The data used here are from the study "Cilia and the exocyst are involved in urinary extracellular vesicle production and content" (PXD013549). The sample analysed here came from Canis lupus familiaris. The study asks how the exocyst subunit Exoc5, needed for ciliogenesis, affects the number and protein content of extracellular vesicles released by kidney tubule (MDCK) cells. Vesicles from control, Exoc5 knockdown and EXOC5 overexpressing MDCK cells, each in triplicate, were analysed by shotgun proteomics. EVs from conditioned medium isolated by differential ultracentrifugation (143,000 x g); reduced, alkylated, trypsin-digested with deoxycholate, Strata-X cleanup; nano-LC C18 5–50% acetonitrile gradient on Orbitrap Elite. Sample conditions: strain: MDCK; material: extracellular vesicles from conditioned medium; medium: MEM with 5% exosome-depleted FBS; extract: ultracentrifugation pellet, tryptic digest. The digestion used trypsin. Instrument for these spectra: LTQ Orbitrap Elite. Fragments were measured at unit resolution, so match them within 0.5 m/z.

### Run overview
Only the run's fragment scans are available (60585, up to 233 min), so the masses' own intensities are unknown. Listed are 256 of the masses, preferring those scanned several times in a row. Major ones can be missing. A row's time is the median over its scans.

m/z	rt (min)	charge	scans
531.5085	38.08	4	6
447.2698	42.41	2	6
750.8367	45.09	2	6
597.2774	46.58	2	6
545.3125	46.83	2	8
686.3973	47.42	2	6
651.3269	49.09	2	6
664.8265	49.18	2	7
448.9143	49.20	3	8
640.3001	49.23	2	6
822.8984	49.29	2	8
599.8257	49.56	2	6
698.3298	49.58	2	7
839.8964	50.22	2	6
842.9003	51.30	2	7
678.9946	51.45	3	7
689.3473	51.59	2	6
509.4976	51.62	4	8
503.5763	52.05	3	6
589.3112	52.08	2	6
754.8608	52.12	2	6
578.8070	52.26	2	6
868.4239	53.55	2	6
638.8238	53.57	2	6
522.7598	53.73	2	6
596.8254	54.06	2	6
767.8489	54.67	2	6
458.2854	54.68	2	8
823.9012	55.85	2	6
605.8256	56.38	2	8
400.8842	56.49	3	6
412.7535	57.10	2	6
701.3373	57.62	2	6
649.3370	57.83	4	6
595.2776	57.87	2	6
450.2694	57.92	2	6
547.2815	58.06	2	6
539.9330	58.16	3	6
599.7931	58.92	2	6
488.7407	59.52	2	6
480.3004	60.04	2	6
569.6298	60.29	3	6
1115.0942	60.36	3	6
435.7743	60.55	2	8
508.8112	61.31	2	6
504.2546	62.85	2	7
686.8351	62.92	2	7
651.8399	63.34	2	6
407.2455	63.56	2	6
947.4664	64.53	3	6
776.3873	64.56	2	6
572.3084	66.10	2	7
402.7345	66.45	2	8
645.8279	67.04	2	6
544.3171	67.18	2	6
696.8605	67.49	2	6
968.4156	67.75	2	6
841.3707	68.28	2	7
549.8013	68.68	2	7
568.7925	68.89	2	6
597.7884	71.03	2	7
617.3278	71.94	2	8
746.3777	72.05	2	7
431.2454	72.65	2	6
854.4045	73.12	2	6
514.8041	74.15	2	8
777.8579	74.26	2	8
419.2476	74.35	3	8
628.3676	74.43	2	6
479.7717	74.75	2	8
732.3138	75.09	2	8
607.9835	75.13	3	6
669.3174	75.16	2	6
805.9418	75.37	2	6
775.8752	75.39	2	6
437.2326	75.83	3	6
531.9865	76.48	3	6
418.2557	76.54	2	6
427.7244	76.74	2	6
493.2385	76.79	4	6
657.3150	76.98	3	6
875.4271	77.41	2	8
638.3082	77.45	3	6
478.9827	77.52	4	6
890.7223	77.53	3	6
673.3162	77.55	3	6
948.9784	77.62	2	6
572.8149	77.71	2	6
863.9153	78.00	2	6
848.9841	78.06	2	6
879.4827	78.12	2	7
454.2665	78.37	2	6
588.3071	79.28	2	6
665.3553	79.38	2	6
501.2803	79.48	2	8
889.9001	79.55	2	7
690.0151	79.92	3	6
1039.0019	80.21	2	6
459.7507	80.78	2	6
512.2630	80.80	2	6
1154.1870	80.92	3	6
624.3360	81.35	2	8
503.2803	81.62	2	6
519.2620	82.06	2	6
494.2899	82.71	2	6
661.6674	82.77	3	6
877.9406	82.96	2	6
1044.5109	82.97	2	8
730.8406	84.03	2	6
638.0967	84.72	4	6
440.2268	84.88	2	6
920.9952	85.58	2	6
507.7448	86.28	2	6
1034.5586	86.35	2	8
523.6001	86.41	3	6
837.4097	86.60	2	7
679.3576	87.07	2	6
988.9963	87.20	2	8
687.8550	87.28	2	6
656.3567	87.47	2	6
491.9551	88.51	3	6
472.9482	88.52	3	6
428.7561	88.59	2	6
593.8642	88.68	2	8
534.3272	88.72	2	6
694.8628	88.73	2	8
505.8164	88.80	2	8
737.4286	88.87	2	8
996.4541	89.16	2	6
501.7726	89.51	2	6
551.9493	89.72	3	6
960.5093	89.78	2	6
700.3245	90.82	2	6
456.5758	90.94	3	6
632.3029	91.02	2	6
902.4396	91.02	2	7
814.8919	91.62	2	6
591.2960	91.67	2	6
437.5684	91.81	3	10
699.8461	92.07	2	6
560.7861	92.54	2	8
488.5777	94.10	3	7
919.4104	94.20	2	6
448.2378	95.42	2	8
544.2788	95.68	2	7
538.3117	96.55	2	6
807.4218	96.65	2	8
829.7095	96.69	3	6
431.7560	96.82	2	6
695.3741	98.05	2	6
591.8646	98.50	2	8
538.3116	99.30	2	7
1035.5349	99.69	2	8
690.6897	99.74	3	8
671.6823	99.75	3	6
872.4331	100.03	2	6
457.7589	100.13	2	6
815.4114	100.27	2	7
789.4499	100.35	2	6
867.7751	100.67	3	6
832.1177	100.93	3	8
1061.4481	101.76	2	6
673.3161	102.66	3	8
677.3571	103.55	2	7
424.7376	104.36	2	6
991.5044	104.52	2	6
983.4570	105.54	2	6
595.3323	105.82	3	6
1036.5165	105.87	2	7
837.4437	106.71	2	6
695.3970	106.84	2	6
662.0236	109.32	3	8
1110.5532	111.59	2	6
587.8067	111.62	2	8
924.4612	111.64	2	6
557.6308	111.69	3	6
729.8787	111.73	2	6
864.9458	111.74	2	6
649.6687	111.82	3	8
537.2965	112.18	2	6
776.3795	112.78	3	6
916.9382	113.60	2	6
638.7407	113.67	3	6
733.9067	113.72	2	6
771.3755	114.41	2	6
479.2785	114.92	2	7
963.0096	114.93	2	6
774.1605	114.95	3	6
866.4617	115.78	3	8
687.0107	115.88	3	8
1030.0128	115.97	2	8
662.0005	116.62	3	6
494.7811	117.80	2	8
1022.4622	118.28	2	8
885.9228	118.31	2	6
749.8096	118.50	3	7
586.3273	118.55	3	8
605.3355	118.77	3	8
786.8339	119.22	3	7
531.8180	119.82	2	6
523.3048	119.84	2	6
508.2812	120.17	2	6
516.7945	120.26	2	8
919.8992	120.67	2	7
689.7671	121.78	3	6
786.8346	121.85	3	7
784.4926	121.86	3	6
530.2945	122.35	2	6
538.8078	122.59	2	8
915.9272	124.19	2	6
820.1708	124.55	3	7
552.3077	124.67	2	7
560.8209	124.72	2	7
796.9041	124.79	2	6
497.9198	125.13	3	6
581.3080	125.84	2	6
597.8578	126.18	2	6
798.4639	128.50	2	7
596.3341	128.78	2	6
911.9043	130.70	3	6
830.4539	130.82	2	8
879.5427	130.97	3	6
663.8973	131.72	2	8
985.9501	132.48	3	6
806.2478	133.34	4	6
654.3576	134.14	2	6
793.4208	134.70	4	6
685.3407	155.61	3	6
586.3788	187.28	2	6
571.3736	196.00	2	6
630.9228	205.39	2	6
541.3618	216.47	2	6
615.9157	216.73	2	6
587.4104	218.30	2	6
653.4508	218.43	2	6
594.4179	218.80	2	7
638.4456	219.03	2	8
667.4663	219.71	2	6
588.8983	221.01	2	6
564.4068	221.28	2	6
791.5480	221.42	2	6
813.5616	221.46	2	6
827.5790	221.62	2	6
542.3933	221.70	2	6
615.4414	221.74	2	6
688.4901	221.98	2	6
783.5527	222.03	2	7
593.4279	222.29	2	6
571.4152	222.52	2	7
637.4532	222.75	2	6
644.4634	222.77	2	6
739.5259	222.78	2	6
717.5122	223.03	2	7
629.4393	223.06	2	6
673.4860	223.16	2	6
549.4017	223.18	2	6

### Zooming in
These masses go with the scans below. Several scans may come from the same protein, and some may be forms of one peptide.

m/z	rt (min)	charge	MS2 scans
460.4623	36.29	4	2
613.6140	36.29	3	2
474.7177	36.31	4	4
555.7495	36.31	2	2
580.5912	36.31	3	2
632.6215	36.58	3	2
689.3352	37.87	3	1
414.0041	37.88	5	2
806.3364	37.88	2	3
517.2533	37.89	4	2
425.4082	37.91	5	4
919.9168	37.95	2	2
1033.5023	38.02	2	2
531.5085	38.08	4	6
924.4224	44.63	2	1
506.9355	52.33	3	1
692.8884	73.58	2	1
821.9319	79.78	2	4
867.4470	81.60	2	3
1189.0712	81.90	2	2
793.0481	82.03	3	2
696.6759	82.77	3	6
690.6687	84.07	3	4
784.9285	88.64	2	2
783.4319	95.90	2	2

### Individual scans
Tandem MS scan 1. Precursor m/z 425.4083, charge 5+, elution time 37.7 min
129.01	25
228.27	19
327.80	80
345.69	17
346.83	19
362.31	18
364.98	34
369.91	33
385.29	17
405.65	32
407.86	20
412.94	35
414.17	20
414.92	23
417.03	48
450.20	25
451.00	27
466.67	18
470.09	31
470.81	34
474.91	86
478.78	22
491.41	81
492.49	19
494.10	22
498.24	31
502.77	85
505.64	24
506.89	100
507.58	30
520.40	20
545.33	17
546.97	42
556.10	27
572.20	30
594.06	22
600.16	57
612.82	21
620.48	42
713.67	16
Top hit: [Carbamidomethyl]-VKVKDQEEEGPHFC[Carbamidomethyl]AHR
Estimated confidence: less likely
Lower-ranked matches: VKVK[Carbamidomethyl]DQEEEGPHFC[Carbamidomethyl]AHR - less likely; VKVKDQE[Carbamidomethyl]EEGPHFC[Carbamidomethyl]AHR - less likely; VKVKD[Carbamidomethyl]QEEEGPHFC[Carbamidomethyl]AHR - less likely
These differ only in where the modification sits.
Protein: Galectin-3-binding protein (CANT1, A0A8C0RWJ2), if the peptide is right
Annotation under the best match:
m/z 345.69: y5++
m/z 491.41: y8++
m/z 556.10: y9++
m/z 620.48: y10++
m/z 507.58: b8++
m/z 572.20: b9++
m/z 600.16: b10++
m/z 478.78: b12+++
m/z 129.01: a1+

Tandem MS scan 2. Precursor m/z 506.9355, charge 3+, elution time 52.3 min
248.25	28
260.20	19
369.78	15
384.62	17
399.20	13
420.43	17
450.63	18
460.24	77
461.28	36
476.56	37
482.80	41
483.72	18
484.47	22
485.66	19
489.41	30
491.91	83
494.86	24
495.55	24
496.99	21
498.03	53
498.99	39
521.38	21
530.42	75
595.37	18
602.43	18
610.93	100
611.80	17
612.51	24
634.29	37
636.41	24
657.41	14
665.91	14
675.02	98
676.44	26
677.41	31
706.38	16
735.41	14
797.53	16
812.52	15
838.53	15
Top hit: [Carbamidomethyl]-IKDIAWTEDSKR
Estimated confidence: more likely than not
Lower-ranked matches: IK[Carbamidomethyl]DIAWTEDSKR - less likely
These differ only in where the modification sits.
Protein: WD repeat-containing protein 1 (A0A8C0SLU8)
Annotation under the best match:
m/z 634.29: y5+
m/z 735.41: y6+
m/z 496.99: y8++
m/z 610.93: y10++
m/z 675.02: y11++

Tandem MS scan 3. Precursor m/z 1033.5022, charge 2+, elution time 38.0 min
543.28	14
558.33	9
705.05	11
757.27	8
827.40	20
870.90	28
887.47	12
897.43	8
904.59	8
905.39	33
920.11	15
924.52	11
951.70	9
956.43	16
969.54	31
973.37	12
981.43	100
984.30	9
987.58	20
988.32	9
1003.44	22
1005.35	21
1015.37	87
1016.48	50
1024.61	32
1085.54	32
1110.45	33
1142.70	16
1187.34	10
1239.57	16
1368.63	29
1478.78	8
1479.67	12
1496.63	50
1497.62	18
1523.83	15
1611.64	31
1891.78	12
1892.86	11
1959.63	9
Top hit: VKVKDQEEEGPHFC[Carbamidomethyl]AHR
Estimated confidence: almost certain
Protein: Galectin-3-binding protein (CANT1, A0A8C0RWJ2)
Annotation:
m/z 543.28: y4+
m/z 924.52: y7+
m/z 981.43: y8+
m/z 1110.45: y9+
m/z 1368.63: y11+
m/z 1496.63: y12+
m/z 1611.64: y13+
m/z 920.11: y15++
m/z 984.30: y16++
m/z 956.43: b8+
m/z 1085.54: b9+
m/z 1142.70: b10+
m/z 1523.83: b13+
m/z 1891.78: b16+
m/z 1478.78: y12-H2O+
m/z 1479.67: y12-NH3+
m/z 827.40: y6+ or b7+
m/z 1239.57: y10+ or b11+
m/z 1024.61: parent-H2O++
m/z 1497.62: y12+ M+1
m/z 1892.86: b16+ M+1

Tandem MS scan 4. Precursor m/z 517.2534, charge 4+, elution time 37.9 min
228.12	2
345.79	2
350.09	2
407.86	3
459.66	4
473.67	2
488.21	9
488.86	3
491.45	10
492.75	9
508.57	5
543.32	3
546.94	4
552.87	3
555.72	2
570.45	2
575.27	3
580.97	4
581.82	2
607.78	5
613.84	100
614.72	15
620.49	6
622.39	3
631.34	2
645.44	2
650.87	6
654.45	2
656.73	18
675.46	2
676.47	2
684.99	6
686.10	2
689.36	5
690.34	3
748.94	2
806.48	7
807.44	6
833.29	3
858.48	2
Top hit: VKVKDQEEEGPHFC[Carbamidomethyl]AHR
Estimated confidence: almost certain
Protein: Galectin-3-binding protein (CANT1, A0A8C0RWJ2)
Annotation:
m/z 345.79: y5++
m/z 491.45: y8++
m/z 555.72: y9++
m/z 684.99: y11++
m/z 748.94: y12++
m/z 806.48: y13++
m/z 613.84: y15+++
m/z 656.73: y16+++

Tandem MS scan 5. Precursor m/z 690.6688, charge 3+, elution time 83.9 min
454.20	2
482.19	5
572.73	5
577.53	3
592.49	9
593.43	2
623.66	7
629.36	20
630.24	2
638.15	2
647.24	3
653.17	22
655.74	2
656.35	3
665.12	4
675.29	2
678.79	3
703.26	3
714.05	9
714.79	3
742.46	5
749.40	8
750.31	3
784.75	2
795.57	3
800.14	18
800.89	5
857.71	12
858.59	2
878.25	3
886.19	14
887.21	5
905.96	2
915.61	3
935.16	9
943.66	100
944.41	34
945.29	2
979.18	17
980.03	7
Top hit: LAN[Deamidated]GDTANEGRVEIFYSGR
Estimated confidence: highly likely
Protein: Galectin-3-binding protein (CANT1, A0A8C0RWJ2)
Annotation:
m/z 482.19: y4+
m/z 629.36: y5+
m/z 742.46: y6+
m/z 592.49: y10++
m/z 714.05: y12++
m/z 749.40: y13++
m/z 800.14: y14++
m/z 857.71: y15++
m/z 886.19: y16++
m/z 943.66: y17++
m/z 979.18: y18++
m/z 653.17: y18+++
m/z 454.20: b5-H2O+
m/z 630.24: y5+ M+1

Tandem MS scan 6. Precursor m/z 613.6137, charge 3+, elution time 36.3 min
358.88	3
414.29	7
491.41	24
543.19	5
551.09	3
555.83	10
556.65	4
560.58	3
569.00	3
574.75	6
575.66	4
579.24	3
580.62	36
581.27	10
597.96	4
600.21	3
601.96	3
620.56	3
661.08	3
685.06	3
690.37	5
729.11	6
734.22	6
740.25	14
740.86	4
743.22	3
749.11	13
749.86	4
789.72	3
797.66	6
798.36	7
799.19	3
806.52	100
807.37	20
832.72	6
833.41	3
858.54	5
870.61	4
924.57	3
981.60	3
Relative to scan 4, this peptide measures about 227.17 Da lighter. Shared peaks include that scan's y8++, y12++ and y13++. Moved by the same mass, divided by the ion's charge: scan 4's y16+++ to 580.62 (y14+++ here).
Top hit: VKDQEEEGPHFC[Carbamidomethyl]AHR
Estimated confidence: almost certain
Protein: Galectin-3-binding protein (CANT1, A0A8C0RWJ2)
Annotation:
m/z 543.19: y4+
m/z 690.37: y5+
m/z 924.57: y7+
m/z 981.60: y8+
m/z 491.41: y8++
m/z 749.11: y12++
m/z 806.52: y13++
m/z 870.61: y14++
m/z 580.62: y14+++
m/z 600.21: b5+
m/z 858.54: b7+
m/z 555.83: y9++ or b14+++
m/z 740.25: y12-H2O++ or y12-NH3++

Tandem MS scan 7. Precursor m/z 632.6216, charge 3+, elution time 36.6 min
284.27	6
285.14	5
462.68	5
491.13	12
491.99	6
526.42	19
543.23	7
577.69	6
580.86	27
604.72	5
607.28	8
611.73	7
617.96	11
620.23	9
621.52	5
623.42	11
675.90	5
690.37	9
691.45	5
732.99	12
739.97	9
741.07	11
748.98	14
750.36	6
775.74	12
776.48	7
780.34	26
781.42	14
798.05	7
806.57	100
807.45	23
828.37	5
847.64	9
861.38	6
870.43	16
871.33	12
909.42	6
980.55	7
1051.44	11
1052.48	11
Against scan 6, the neutral mass is about 57.02 Da heavier. Shared peaks include that scan's y4+, y5+, y8++, y12++, y13++, y14++ and y14+++.
Top hit: [Carbamidomethyl]-VKDQEEEGPHFC[Carbamidomethyl]AHR
Estimated confidence: more likely than not
Lower-ranked matches: VK[Carbamidomethyl]DQEEEGPHFC[Carbamidomethyl]AHR - less likely
These differ only in where the modification sits.
Protein: Galectin-3-binding protein (CANT1, A0A8C0RWJ2)
Annotation under the best match:
m/z 543.23: y4+
m/z 690.37: y5+
m/z 462.68: y7++
m/z 491.13: y8++
m/z 620.23: y10++
m/z 748.98: y12++
m/z 806.57: y13++
m/z 870.43: y14++
m/z 580.86: y14+++
m/z 675.90: y11-H2O++
m/z 739.97: y12-H2O++
m/z 1051.44: b9-H2O+
m/z 526.42: b9-H2O++
m/z 691.45: y5+ M+1

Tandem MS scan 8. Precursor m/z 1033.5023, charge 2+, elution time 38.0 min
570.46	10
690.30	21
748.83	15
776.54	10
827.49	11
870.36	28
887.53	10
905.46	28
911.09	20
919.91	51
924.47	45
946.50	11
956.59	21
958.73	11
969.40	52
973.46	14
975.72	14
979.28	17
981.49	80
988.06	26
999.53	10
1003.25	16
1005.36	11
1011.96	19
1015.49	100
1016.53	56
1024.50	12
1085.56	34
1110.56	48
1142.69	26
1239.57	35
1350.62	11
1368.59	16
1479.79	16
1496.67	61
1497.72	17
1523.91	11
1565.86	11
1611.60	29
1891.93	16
The same precursor as scan 3 and at about the same time. The peaks in common include scan 3's b16+, y7+, y8+, y9+, y11+, y12+, y13+ and y15++.
Top hit: VKVKDQEEEGPHFC[Carbamidomethyl]AHR
Estimated confidence: highly likely
Protein: Galectin-3-binding protein (CANT1, A0A8C0RWJ2)
Annotation:
m/z 690.30: y5+
m/z 924.47: y7+
m/z 981.49: y8+
m/z 1110.56: y9+
m/z 1239.57: y10+
m/z 1368.59: y11+
m/z 1496.67: y12+
m/z 748.83: y12++
m/z 1611.60: y13+
m/z 870.36: y14++
m/z 919.91: y15++
m/z 570.46: b5+
m/z 956.59: b8+
m/z 1085.56: b9+
m/z 1142.69: b10+
m/z 1523.91: b13+
m/z 1891.93: b16+
m/z 946.50: b16++
m/z 1350.62: y11-H2O+
m/z 911.09: y15-H2O++
m/z 827.49: b7+ or y6+
m/z 1024.50: parent-H2O++
m/z 1497.72: y12+ M+1

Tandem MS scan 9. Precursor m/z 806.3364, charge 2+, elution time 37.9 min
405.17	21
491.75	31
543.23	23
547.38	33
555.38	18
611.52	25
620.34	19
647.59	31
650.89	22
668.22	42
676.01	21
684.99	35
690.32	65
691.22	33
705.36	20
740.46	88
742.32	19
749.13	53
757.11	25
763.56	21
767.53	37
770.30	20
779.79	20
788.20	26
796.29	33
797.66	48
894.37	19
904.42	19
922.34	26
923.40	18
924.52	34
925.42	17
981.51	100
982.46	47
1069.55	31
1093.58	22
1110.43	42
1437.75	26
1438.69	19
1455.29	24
Compared with scan 6, the neutral mass is about 227.16 Da lighter. Shared peaks include scan 6's y4+, y5+, y7+, y8+ and y12++.
Top hit: DQEEEGPHFC[Carbamidomethyl]AHR
Estimated confidence: almost certain
Protein: Galectin-3-binding protein (CANT1, A0A8C0RWJ2)
Annotation:
m/z 543.23: y4+
m/z 690.32: y5+
m/z 924.52: y7+
m/z 981.51: y8+
m/z 1110.43: y9+
m/z 620.34: y10++
m/z 684.99: y11++
m/z 749.13: y12++
m/z 922.34: b8+
m/z 1069.55: b9+
m/z 650.89: b11++
m/z 1437.75: b12+
m/z 1093.58: y9-NH3+
m/z 611.52: y10-H2O++
m/z 676.01: y11-H2O++
m/z 904.42: b8-H2O+
m/z 894.37: a8+
m/z 797.66: parent-H2O++
m/z 691.22: y5+ M+1
m/z 923.40: b8+ M+1
m/z 925.42: y7+ M+1
m/z 982.46: y8+ M+1
m/z 1438.69: b12+ M+1

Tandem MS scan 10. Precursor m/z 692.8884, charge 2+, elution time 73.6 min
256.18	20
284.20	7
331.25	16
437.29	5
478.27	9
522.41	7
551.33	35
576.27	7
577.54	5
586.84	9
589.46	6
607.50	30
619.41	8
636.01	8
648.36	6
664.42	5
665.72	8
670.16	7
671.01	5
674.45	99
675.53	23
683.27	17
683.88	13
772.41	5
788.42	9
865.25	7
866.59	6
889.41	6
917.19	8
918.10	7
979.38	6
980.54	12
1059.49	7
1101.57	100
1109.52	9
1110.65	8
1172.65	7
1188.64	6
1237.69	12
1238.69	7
Top hit: [Carbamidomethyl]-LIPDSIGKDIEK
Estimated confidence: less likely
Protein: Small ribosomal subunit protein eS1 (RPS3A, A0A8C0QNL8), if the peptide is right
Annotation:
m/z 889.41: y8+
m/z 1101.57: y10+
m/z 551.33: y10++
m/z 607.50: y11++
m/z 284.20: b2+
m/z 1109.52: b10+
m/z 478.27: b4-H2O+
m/z 979.38: b9-NH3+
m/z 256.18: a2+
m/z 683.88: parent-H2O++

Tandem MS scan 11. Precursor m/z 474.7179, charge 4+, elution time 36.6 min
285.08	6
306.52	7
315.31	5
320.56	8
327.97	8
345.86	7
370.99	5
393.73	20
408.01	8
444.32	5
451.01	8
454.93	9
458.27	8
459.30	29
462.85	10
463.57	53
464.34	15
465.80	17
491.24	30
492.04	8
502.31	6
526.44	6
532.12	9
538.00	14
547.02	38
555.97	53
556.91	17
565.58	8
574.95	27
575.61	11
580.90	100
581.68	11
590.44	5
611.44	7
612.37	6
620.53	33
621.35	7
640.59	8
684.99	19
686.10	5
Relative to scan 4, the neutral mass is about 170.14 Da lighter. The peaks in common include that scan's y8++, y9++ and y11++.
Top hit: [Carbamidomethyl]-VKDQEEEGPHFC[Carbamidomethyl]AHR
Estimated confidence: about even
Lower-ranked matches: VK[Carbamidomethyl]DQEEEGPHFC[Carbamidomethyl]AHR - less likely
These differ only in where the modification sits.
Protein: Galectin-3-binding protein (CANT1, A0A8C0RWJ2), if the peptide is right
Annotation under the best match:
m/z 462.85: y7++
m/z 491.24: y8++
m/z 327.97: y8+++
m/z 555.97: y9++
m/z 620.53: y10++
m/z 684.99: y11++
m/z 538.00: y13+++
m/z 580.90: y14+++
m/z 285.08: b2+
m/z 393.73: b6++
m/z 458.27: b7++

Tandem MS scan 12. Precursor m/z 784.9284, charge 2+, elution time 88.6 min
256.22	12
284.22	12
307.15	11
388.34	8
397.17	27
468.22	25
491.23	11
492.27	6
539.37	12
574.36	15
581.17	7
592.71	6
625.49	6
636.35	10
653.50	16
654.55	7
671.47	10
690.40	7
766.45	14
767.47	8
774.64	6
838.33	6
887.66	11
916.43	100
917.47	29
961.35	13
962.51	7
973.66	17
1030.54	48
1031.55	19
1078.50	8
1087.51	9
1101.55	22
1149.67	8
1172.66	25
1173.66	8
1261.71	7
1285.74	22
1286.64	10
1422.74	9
Top hit: [Carbamidomethyl]-LILAANPEAQALC[Carbamidomethyl]K
Estimated confidence: more likely than not
Protein: Galectin-3-binding protein (CANT1, A0A8C0RWJ2), if the peptide is right
Annotation:
m/z 307.15: y2+
m/z 491.23: y4+
m/z 690.40: y6+
m/z 916.43: y8+
m/z 1030.54: y9+
m/z 1101.55: y10+
m/z 1172.66: y11+
m/z 1285.74: y12+
m/z 284.22: b2+
m/z 397.17: b3+
m/z 468.22: b4+
m/z 539.37: b5+
m/z 653.50: b6+
m/z 1078.50: b10+
m/z 1149.67: b11+
m/z 1422.74: b13+
m/z 636.35: b6-NH3+
m/z 256.22: a2+
m/z 625.49: a6+
m/z 654.55: b6+ M+1
m/z 917.47: y8+ M+1
m/z 1031.55: y9+ M+1
m/z 1173.66: y11+ M+1
m/z 1286.64: y12+ M+1

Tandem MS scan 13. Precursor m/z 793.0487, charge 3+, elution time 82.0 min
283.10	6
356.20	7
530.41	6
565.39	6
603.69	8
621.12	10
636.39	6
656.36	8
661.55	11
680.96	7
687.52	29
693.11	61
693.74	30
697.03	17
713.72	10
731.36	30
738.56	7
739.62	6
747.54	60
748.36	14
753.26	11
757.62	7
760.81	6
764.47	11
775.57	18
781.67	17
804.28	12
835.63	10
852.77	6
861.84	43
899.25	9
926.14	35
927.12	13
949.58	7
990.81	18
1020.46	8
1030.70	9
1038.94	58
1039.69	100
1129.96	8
Top hit: EGNPEEDLTADRTNAQAAALYK
Estimated confidence: almost certain
Protein: Macrophage-capping protein (A0A8C0RYB0)
Annotation:
m/z 565.39: y5+
m/z 636.39: y6+
m/z 764.47: y7+
m/z 835.63: y8+
m/z 949.58: y9+
m/z 603.69: y11++
m/z 661.55: y12++
m/z 697.03: y13++
m/z 747.54: y14++
m/z 804.28: y15++
m/z 861.84: y16++
m/z 926.14: y17++
m/z 990.81: y18++
m/z 1038.94: y19++
m/z 693.11: y19+++
m/z 731.36: y20+++
m/z 656.36: b6+
m/z 738.56: y14-H2O++
m/z 753.26: b7-H2O+

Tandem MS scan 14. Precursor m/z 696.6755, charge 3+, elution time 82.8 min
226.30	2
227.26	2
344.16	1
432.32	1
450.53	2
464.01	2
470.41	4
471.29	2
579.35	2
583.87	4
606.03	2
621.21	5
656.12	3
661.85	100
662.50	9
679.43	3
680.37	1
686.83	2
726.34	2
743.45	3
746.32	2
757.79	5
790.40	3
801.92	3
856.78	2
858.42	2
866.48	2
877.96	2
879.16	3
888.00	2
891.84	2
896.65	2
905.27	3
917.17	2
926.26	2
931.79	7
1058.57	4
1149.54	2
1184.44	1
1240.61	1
Top hit: [Carbamidomethyl]-APGSTVTMEVDAEC[Carbamidomethyl]LPVVR
Estimated confidence: less likely
Protein: Galectin-3-binding protein (CANT1, A0A8C0RWJ2), if the peptide is right
Annotation:
m/z 470.41: y4+
m/z 743.45: y6+
m/z 1058.57: y9+
m/z 226.30: b2+

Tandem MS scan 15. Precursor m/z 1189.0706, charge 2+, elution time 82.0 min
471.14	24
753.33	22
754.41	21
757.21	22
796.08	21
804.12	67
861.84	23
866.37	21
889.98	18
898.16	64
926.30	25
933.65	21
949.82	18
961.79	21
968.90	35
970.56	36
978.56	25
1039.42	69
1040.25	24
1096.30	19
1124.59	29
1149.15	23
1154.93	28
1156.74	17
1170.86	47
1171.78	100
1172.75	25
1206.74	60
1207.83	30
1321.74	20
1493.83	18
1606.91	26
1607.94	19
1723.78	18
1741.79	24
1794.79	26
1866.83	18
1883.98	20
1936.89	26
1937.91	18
Same neutral mass as scan 13, at another charge and at about the same time. Recurring here: scan 13's y9+, y15++, y16++ and y17++.
Top hit: EGNPEEDLTADRTNAQAAALYK
Estimated confidence: almost certain
Protein: Macrophage-capping protein (A0A8C0RYB0)
Annotation:
m/z 949.82: y9+
m/z 1206.74: y11+
m/z 1321.74: y12+
m/z 1493.83: y14+
m/z 1606.91: y15+
m/z 804.12: y15++
m/z 861.84: y16++
m/z 926.30: y17++
m/z 1096.30: y20++
m/z 1124.59: y21++
m/z 1171.78: b11+
m/z 1741.79: b16+
m/z 1883.98: b18+
m/z 753.33: b7-H2O+
m/z 866.37: b8-H2O+
m/z 1723.78: b16-H2O+
m/z 1794.79: b17-H2O+
m/z 898.16: b17-H2O++
m/z 1866.83: b18-NH3+
m/z 1936.89: b19-H2O+
m/z 1039.42: b10-NH3+ or y19++
m/z 1172.75: b11+ M+1
m/z 1207.83: y11+ M+1
m/z 1607.94: y15+ M+1

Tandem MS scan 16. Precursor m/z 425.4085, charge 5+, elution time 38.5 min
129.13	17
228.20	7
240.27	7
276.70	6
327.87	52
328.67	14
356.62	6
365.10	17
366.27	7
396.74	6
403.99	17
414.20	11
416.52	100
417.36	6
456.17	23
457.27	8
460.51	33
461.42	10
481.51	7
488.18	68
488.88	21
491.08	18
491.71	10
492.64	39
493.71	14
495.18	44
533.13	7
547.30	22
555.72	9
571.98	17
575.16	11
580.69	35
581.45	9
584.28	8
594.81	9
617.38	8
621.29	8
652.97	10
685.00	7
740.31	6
Top hit: not identified

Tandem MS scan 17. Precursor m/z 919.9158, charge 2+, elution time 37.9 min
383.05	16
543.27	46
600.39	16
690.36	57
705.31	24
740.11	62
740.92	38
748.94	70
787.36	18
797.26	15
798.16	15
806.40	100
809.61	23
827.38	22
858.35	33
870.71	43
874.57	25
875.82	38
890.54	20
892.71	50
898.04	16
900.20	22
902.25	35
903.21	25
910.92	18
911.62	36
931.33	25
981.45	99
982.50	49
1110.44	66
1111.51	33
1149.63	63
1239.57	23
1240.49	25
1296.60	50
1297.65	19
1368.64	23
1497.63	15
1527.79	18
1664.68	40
The same neutral mass as scan 6, at another charge, but 2 min later. The peaks in common include scan 6's b5+, b7+, y4+, y5+, y8+, y12++, y13++ and y14++.
Top hit: VKDQEEEGPHFC[Carbamidomethyl]AHR
Estimated confidence: almost certain
Protein: Galectin-3-binding protein (CANT1, A0A8C0RWJ2)
Annotation:
m/z 383.05: y3+
m/z 543.27: y4+
m/z 690.36: y5+
m/z 827.38: y6+
m/z 981.45: y8+
m/z 1110.44: y9+
m/z 1239.57: y10+
m/z 1368.64: y11+
m/z 748.94: y12++
m/z 806.40: y13++
m/z 870.71: y14++
m/z 600.39: b5+
m/z 858.35: b7+
m/z 1149.63: b10+
m/z 1296.60: b11+
m/z 1527.79: b13+
m/z 1664.68: b14+
m/z 797.26: y13-H2O++
m/z 910.92: parent-H2O++
m/z 982.50: y8+ M+1
m/z 1111.51: y9+ M+1
m/z 1297.65: b11+ M+1

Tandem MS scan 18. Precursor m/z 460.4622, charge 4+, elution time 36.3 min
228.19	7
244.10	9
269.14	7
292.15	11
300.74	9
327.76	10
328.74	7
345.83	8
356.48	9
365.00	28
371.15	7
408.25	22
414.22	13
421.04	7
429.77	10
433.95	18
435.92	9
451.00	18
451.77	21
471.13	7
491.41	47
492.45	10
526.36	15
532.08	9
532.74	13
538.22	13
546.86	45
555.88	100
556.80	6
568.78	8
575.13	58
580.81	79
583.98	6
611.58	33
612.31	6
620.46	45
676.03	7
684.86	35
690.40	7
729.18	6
Same neutral mass as scan 6, at another charge and at about the same time. Shared peaks include scan 6's y5+, y8++ and y14+++.
Top hit: VKDQEEEGPHFC[Carbamidomethyl]AHR
Estimated confidence: almost certain
Protein: Galectin-3-binding protein (CANT1, A0A8C0RWJ2)
Annotation:
m/z 690.40: y5+
m/z 345.83: y5++
m/z 491.41: y8++
m/z 555.88: y9++
m/z 620.46: y10++
m/z 684.86: y11++
m/z 538.22: y13+++
m/z 580.81: y14+++
m/z 228.19: b2+
m/z 471.13: b4+
m/z 300.74: b5++
m/z 429.77: b7++
m/z 575.13: b10++
m/z 414.22: y6++ or y10+++

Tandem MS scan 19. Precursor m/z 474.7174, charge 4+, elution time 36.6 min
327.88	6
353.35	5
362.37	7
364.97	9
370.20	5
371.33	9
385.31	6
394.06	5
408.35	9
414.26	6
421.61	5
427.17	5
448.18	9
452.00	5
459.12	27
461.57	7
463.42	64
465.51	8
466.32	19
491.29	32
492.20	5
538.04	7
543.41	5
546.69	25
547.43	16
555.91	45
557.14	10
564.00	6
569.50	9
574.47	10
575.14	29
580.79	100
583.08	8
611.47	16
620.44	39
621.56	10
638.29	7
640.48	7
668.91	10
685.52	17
Relative to scan 18, the neutral mass is about 57.02 Da heavier. Shared peaks include scan 18's y8++, y9++, y10++ and y14+++.
Top hit: [Carbamidomethyl]-VKDQEEEGPHFC[Carbamidomethyl]AHR
Estimated confidence: about even
Lower-ranked matches: VK[Carbamidomethyl]DQEEEGPHFC[Carbamidomethyl]AHR - less likely; VKD[Carbamidomethyl]QEEEGPHFC[Carbamidomethyl]AHR - less likely; VKDQE[Carbamidomethyl]EEGPHFC[Carbamidomethyl]AHR - less likely
These differ only in where the modification sits.
Protein: Galectin-3-binding protein (CANT1, A0A8C0RWJ2)
Annotation under the best match:
m/z 543.41: y4+
m/z 491.29: y8++
m/z 555.91: y9++
m/z 620.44: y10++
m/z 580.79: y14+++

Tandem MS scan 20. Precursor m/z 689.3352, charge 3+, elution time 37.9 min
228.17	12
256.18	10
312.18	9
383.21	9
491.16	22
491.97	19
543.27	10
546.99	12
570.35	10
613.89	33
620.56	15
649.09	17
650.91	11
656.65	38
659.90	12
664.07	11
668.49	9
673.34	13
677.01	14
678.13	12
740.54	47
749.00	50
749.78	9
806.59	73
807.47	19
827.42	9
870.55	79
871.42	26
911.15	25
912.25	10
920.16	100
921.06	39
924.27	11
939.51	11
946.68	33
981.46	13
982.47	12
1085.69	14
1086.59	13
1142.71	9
The same neutral mass as scan 4, in a different charge state and at about the same time. Recurring here: scan 4's y8++, y12++, y13++, y15+++ and y16+++.
Top hit: VKVKDQEEEGPHFC[Carbamidomethyl]AHR
Estimated confidence: almost certain
Protein: Galectin-3-binding protein (CANT1, A0A8C0RWJ2)
Annotation:
m/z 312.18: y2+
m/z 383.21: y3+
m/z 543.27: y4+
m/z 924.27: y7+
m/z 981.46: y8+
m/z 491.16: y8++
m/z 749.00: y12++
m/z 806.59: y13++
m/z 870.55: y14++
m/z 920.16: y15++
m/z 613.89: y15+++
m/z 656.65: y16+++
m/z 228.17: b2+
m/z 570.35: b5+
m/z 1085.69: b9+
m/z 1142.71: b10+
m/z 946.68: b16++
m/z 673.34: y5-NH3+
m/z 546.99: y9-H2O++
m/z 911.15: y15-H2O++
m/z 620.56: b11++ or y10++
m/z 827.42: y6+ or b7+

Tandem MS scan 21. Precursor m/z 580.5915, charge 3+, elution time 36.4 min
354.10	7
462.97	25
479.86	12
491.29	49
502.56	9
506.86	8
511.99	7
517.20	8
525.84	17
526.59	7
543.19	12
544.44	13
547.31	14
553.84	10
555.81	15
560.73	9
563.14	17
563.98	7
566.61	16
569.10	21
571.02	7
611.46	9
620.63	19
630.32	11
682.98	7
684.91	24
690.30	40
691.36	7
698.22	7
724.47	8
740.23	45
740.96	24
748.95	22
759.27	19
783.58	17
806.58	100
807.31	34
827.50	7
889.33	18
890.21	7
Compared with scan 17, this peptide measures about 99.06 Da lighter. The peaks in common include scan 17's y4+, y5+, y6+, y12++ and y13++. Moved by the same mass: that scan's b7+ to 759.27 (b6+ here).
Top hit: KDQEEEGPHFC[Carbamidomethyl]AHR
Estimated confidence: almost certain
Protein: Galectin-3-binding protein (CANT1, A0A8C0RWJ2)
Annotation:
m/z 543.19: y4+
m/z 690.30: y5+
m/z 827.50: y6+
m/z 462.97: y7++
m/z 491.29: y8++
m/z 555.81: y9++
m/z 620.63: y10++
m/z 684.91: y11++
m/z 748.95: y12++
m/z 806.58: y13++
m/z 630.32: b5+
m/z 759.27: b6+
m/z 525.84: b9++
m/z 783.58: b13++
m/z 354.10: b3-H2O+
m/z 691.36: y5+ M+1

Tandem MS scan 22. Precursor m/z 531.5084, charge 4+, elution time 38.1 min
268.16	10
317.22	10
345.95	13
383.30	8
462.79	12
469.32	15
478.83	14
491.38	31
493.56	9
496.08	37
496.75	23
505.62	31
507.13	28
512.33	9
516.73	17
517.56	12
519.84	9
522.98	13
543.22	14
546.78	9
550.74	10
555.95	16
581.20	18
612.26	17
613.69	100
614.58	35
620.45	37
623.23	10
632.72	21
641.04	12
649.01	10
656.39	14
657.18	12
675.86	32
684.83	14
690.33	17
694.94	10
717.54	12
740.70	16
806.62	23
Against scan 4, this peptide measures about 57.02 Da heavier. The peaks in common include that scan's y8++, y9++, y11++, y13++ and y15+++.
Top hit: [Carbamidomethyl]-VKVKDQEEEGPHFC[Carbamidomethyl]AHR
Estimated confidence: more likely than not
Lower-ranked matches: VK[Carbamidomethyl]VKDQEEEGPHFC[Carbamidomethyl]AHR - less likely
These differ only in where the modification sits.
Protein: Galectin-3-binding protein (CANT1, A0A8C0RWJ2), if the peptide is right
Annotation under the best match:
m/z 383.30: y3+
m/z 543.22: y4+
m/z 690.33: y5+
m/z 462.79: y7++
m/z 491.38: y8++
m/z 555.95: y9++
m/z 620.45: y10++
m/z 684.83: y11++
m/z 806.62: y13++
m/z 613.69: y15+++
m/z 512.33: b4+
m/z 507.13: b8++
m/z 649.01: b11++
m/z 717.54: b12++
m/z 268.16: b2-NH3+

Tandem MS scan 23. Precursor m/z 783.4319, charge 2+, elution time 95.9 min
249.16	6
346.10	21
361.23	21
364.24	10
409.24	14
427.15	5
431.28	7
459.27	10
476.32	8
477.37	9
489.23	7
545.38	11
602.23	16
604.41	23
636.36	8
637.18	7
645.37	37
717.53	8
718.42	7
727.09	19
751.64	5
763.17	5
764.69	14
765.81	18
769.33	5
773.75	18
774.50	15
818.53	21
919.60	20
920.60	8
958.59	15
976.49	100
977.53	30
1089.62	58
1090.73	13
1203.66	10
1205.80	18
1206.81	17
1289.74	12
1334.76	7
Top hit: LYSILGTTLKDEGR
Estimated confidence: almost certain
Protein: WD repeat-containing protein 1 (A0A8C0SLU8)
Annotation:
m/z 361.23: y3+
m/z 476.32: y4+
m/z 604.41: y5+
m/z 717.53: y6+
m/z 818.53: y7+
m/z 919.60: y8+
m/z 976.49: y9+
m/z 1089.62: y10+
m/z 545.38: y10++
m/z 602.23: y11++
m/z 1289.74: y12+
m/z 645.37: y12++
m/z 727.09: y13++
m/z 364.24: b3+
m/z 477.37: b4+
m/z 1090.73: b10+
m/z 1205.80: b11+
m/z 1334.76: b12+
m/z 958.59: y9-H2O+
m/z 636.36: y12-H2O++
m/z 346.10: b3-H2O+
m/z 249.16: a2+
m/z 459.27: y4-NH3+ or b4-H2O+
m/z 774.50: parent-H2O++
m/z 920.60: y8+ M+1
m/z 977.53: y9+ M+1
m/z 1206.81: b11+ M+1

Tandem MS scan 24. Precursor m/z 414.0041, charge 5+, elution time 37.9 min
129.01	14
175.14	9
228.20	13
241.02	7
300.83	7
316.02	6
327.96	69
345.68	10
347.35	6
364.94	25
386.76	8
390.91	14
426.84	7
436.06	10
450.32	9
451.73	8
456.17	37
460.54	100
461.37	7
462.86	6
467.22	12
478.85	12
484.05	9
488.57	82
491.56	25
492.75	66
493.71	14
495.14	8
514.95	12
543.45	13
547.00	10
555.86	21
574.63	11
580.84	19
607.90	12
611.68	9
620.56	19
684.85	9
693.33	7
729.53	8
The same neutral mass as scan 4, at another charge and at about the same time. Shared peaks include that scan's y5++, y8++, y9++ and y11++.
Top hit: VKVKDQEEEGPHFC[Carbamidomethyl]AHR
Estimated confidence: almost certain
Protein: Galectin-3-binding protein (CANT1, A0A8C0RWJ2)
Annotation:
m/z 175.14: y1+
m/z 345.68: y5++
m/z 462.86: y7++
m/z 491.56: y8++
m/z 327.96: y8+++
m/z 555.86: y9++
m/z 684.85: y11++
m/z 580.84: y14+++
m/z 228.20: b2+
m/z 478.85: b8++
m/z 543.45: b9++ or y4+
m/z 620.56: b11++ or y10++

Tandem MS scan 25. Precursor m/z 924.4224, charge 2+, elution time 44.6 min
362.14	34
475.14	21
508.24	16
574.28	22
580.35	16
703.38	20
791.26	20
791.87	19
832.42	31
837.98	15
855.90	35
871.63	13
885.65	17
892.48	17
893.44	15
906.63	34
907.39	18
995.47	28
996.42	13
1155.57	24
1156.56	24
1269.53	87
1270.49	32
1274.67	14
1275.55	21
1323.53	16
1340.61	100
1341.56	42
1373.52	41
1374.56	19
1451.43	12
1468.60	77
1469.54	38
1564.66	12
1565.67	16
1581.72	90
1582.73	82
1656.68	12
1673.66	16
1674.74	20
Top hit: HELQANC[Carbamidomethyl]YEEVK[Carbamidomethyl]DR
Estimated confidence: about even
Lower-ranked matches: HELQANC[Carbamidomethyl]YEEVKD[Carbamidomethyl]R - less likely
These differ only in where the modification sits.
Protein: Cofilin 1 (CFL1, A0A8C0RK39), if the peptide is right
Annotation under the best match:
m/z 475.14: y3+
m/z 574.28: y4+
m/z 703.38: y5+
m/z 832.42: y6+
m/z 995.47: y7+
m/z 1155.57: y8+
m/z 1269.53: y9+
m/z 1340.61: y10+
m/z 1468.60: y11+
m/z 1581.72: y12+
m/z 791.26: y12++
m/z 855.90: y13++
m/z 508.24: b4+
m/z 1373.52: b11+
m/z 1673.66: b13+
m/z 1323.53: y10-NH3+
m/z 1564.66: y12-NH3+
m/z 362.14: b3-H2O+
m/z 1656.68: b13-NH3+
m/z 996.42: y7+ M+1
m/z 1270.49: y9+ M+1
m/z 1341.56: y10+ M+1
m/z 1374.56: b11+ M+1
m/z 1469.54: y11+ M+1
m/z 1582.73: y12+ M+1
m/z 1674.74: b13+ M+1

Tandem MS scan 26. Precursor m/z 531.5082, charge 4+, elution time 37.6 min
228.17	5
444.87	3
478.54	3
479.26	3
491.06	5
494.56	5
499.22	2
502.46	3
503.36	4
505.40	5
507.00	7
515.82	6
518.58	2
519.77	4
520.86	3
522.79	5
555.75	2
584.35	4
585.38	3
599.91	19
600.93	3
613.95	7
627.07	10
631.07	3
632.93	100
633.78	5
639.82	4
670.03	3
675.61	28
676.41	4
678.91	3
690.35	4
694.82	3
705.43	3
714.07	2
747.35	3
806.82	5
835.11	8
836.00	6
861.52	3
Top hit: VKVKDQEEEGPHFC[Carbamidomethyl]AH[Carbamidomethyl]R
Estimated confidence: about even
Lower-ranked matches: VKVKDQEEEGPH[Carbamidomethyl]FC[Carbamidomethyl]AHR - less likely
These differ only in where the modification sits.
Protein: Galectin-3-binding protein (CANT1, A0A8C0RWJ2), if the peptide is right
Annotation under the best match:
m/z 747.35: y5+
m/z 519.77: y8++
m/z 584.35: y9++
m/z 599.91: y14+++
m/z 632.93: y15+++
m/z 675.61: y16+++
m/z 627.07: y15-NH3+++ or y15-H2O+++

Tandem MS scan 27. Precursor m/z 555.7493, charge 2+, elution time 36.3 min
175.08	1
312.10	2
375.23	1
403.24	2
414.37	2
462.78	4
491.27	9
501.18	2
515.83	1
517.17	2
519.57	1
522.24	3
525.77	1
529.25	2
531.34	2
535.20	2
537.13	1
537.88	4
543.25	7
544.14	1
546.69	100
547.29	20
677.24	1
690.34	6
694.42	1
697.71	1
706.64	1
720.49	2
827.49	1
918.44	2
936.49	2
Compared with scan 21, the neutral mass is about 629.27 Da lighter. Recurring here: that scan's y4+, y5+, y7++ and y8++.
Top hit: EGPHFC[Carbamidomethyl]AHR
Estimated confidence: almost certain
Protein: Galectin-3-binding protein (CANT1, A0A8C0RWJ2)
Annotation:
m/z 543.25: y4+
m/z 690.34: y5+
m/z 414.37: y6++
m/z 462.78: y7++
m/z 491.27: y8++
m/z 403.24: b4-H2O+
m/z 918.44: b8-H2O+
m/z 546.69: parent-H2O++
m/z 544.14: y4+ M+1

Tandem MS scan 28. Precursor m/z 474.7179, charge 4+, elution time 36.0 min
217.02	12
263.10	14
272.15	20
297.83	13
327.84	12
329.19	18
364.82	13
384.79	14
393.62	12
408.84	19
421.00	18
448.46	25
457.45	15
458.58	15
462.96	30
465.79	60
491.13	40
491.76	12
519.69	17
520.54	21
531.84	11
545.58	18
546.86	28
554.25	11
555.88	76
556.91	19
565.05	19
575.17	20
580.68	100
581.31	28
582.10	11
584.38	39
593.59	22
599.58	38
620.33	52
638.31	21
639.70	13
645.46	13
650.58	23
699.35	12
Top hit: not identified

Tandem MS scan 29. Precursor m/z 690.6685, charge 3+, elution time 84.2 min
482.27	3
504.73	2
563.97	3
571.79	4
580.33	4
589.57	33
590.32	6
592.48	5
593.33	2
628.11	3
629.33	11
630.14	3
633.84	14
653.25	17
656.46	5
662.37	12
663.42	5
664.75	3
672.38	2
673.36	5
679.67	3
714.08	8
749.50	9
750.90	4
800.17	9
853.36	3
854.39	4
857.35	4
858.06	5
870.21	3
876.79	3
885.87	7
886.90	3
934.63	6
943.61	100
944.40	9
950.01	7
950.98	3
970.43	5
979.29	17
The same precursor as scan 5 and at about the same time. Shared peaks include scan 5's y5+, y10++, y12++, y13++, y14++, y17++, y18++ and y18+++.
Top hit: LAN[Deamidated]GDTANEGRVEIFYSGR
Estimated confidence: almost certain
Protein: Galectin-3-binding protein (CANT1, A0A8C0RWJ2)
Annotation:
m/z 482.27: y4+
m/z 629.33: y5+
m/z 563.97: y9++
m/z 592.48: y10++
m/z 714.08: y12++
m/z 749.50: y13++
m/z 800.17: y14++
m/z 943.61: y17++
m/z 979.29: y18++
m/z 653.25: y18+++
m/z 630.14: y5+ M+1

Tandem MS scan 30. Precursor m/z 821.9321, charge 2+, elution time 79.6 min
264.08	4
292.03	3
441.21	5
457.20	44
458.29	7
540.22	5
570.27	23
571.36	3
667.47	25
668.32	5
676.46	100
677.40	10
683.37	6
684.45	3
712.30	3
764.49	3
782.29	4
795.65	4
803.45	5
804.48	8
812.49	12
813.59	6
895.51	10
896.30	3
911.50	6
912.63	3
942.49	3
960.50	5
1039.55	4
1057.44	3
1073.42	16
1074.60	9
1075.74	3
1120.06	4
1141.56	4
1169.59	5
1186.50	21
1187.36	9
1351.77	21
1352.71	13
Top hit: [Carbamidomethyl]-YAPNTQVEILPQGR
Estimated confidence: highly likely
Protein: Macrophage-capping protein (A0A8C0RYB0)
Annotation:
m/z 457.20: y4+
m/z 570.27: y5+
m/z 683.37: y6+
m/z 812.49: y7+
m/z 911.50: y8+
m/z 1039.55: y9+
m/z 1351.77: y12+
m/z 676.46: y12++
m/z 292.03: b2+
m/z 960.50: b8+
m/z 1073.42: b9+
m/z 1186.50: b10+
m/z 667.47: y12-H2O++
m/z 942.49: b8-H2O+
m/z 1169.59: b10-NH3+
m/z 264.08: a2+
m/z 803.45: a7+
m/z 458.29: y4+ M+1
m/z 571.36: y5+ M+1
m/z 684.45: y6+ M+1
m/z 813.59: y7+ M+1
m/z 912.63: y8+ M+1
m/z 1074.60: b9+ M+1
m/z 1187.36: b10+ M+1
m/z 1352.71: y12+ M+1

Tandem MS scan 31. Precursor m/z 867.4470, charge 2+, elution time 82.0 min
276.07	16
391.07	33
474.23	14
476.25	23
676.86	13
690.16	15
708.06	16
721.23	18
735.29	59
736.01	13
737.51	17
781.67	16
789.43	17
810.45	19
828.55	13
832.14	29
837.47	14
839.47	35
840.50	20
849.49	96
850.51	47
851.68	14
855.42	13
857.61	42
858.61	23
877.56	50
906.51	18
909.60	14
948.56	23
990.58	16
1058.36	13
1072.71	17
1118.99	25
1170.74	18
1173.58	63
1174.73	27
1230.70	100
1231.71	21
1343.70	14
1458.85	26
Top hit: FQDIGPQAPVGSVYQK
Estimated confidence: highly likely
Protein: Drebrin like (A0A8C0TRL9)
Annotation:
m/z 877.56: y8+
m/z 948.56: y9+
m/z 1173.58: y11+
m/z 1230.70: y12+
m/z 1343.70: y13+
m/z 1458.85: y14+
m/z 276.07: b2+
m/z 391.07: b3+
m/z 857.61: b8+
m/z 839.47: b8-H2O+
m/z 476.25: a4+
m/z 840.50: b8-H2O+ M+1
m/z 1174.73: y11+ M+1
m/z 1231.71: y12+ M+1

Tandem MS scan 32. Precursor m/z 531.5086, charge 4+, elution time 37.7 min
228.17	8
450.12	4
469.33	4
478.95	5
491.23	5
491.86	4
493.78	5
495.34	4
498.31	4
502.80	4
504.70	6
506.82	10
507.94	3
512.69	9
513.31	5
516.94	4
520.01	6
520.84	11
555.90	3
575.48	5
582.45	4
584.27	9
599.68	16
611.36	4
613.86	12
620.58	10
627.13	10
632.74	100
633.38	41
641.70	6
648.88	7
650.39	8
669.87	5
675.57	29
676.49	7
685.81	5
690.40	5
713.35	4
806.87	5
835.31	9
Top hit: VKVKDQEEEGPH[Carbamidomethyl]FC[Carbamidomethyl]AHR
Estimated confidence: about even
Lower-ranked matches: VKVKDQEEEGPHFC[Carbamidomethyl]AH[Carbamidomethyl]R - less likely; VKVKDQEEE[Carbamidomethyl]GPHFC[Carbamidomethyl]AHR - less likely
These differ only in where the modification sits.
Protein: Galectin-3-binding protein (CANT1, A0A8C0RWJ2), if the peptide is right
Annotation under the best match:
m/z 690.40: y5+
m/z 520.01: y8++
m/z 584.27: y9++
m/z 648.88: y10++
m/z 713.35: y11++
m/z 835.31: y13++
m/z 599.68: y14+++
m/z 632.74: y15+++
m/z 675.57: y16+++
m/z 228.17: b2+
m/z 620.58: b11++
m/z 650.39: b16+++

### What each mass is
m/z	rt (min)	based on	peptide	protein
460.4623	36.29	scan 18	VKDQEEEGPHFC[Carbamidomethyl]AHR	CANT1
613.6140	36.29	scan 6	VKDQEEEGPHFC[Carbamidomethyl]AHR	CANT1
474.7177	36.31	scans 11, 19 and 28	[Carbamidomethyl]-VKDQEEEGPHFC[Carbamidomethyl]AHR (site uncertain)	CANT1
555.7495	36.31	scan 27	EGPHFC[Carbamidomethyl]AHR	CANT1
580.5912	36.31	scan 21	KDQEEEGPHFC[Carbamidomethyl]AHR	CANT1
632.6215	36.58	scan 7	[Carbamidomethyl]-VKDQEEEGPHFC[Carbamidomethyl]AHR (site uncertain)	CANT1
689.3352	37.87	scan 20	VKVKDQEEEGPHFC[Carbamidomethyl]AHR	CANT1
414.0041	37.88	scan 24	VKVKDQEEEGPHFC[Carbamidomethyl]AHR	CANT1
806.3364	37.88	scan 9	DQEEEGPHFC[Carbamidomethyl]AHR	CANT1
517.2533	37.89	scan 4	VKVKDQEEEGPHFC[Carbamidomethyl]AHR	CANT1
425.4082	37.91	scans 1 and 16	[Carbamidomethyl]-VKVKDQEEEGPHFC[Carbamidomethyl]AHR (only a guess)	CANT1, if the peptide is right
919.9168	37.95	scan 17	VKDQEEEGPHFC[Carbamidomethyl]AHR	CANT1
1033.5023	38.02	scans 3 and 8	VKVKDQEEEGPHFC[Carbamidomethyl]AHR	CANT1
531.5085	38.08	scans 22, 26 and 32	[Carbamidomethyl]-VKVKDQEEEGPHFC[Carbamidomethyl]AHR (uncertain)	CANT1, if the peptide is right
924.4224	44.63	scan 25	HELQANC[Carbamidomethyl]YEEVK[Carbamidomethyl]DR (only a guess)	CFL1, if the peptide is right
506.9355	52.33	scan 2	[Carbamidomethyl]-IKDIAWTEDSKR (site uncertain)	WD repeat-containing protein 1 (A0A8C0SLU8)
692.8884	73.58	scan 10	[Carbamidomethyl]-LIPDSIGKDIEK (only a guess)	RPS3A, if the peptide is right
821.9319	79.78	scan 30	[Carbamidomethyl]-YAPNTQVEILPQGR	Macrophage-capping protein (A0A8C0RYB0)
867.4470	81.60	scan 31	FQDIGPQAPVGSVYQK	Drebrin like (A0A8C0TRL9)
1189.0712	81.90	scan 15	EGNPEEDLTADRTNAQAAALYK	Macrophage-capping protein (A0A8C0RYB0)
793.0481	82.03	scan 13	EGNPEEDLTADRTNAQAAALYK	Macrophage-capping protein (A0A8C0RYB0)
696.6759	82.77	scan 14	[Carbamidomethyl]-APGSTVTMEVDAEC[Carbamidomethyl]LPVVR (only a guess)	CANT1, if the peptide is right
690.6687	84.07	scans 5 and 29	LAN[Deamidated]GDTANEGRVEIFYSGR	CANT1
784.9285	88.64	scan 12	[Carbamidomethyl]-LILAANPEAQALC[Carbamidomethyl]K (uncertain)	CANT1, if the peptide is right
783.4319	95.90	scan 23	LYSILGTTLKDEGR	WD repeat-containing protein 1 (A0A8C0SLU8)

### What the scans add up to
- Scans 2 and 23: 2 peptides of WD repeat-containing protein 1 (A0A8C0SLU8). These scans cover residues 402-413 and 768-781 of its 912 residues.
- Scans 3, 4, 5, 6, 7, 8, 9, 17, 18, 19, 20, 21, 24, 27 and 29: 6 peptides of Galectin-3-binding protein (CANT1, A0A8C0RWJ2). These scans cover residues 403-421 and 536-552 of its 936 residues. Scans 1, 11, 12, 14, 22, 26 and 32 may belong here too.
- Scans 13, 15 and 30: 2 peptides of Macrophage-capping protein (A0A8C0RYB0). These scans cover residues 330-351 and 420-433 of its 446 residues.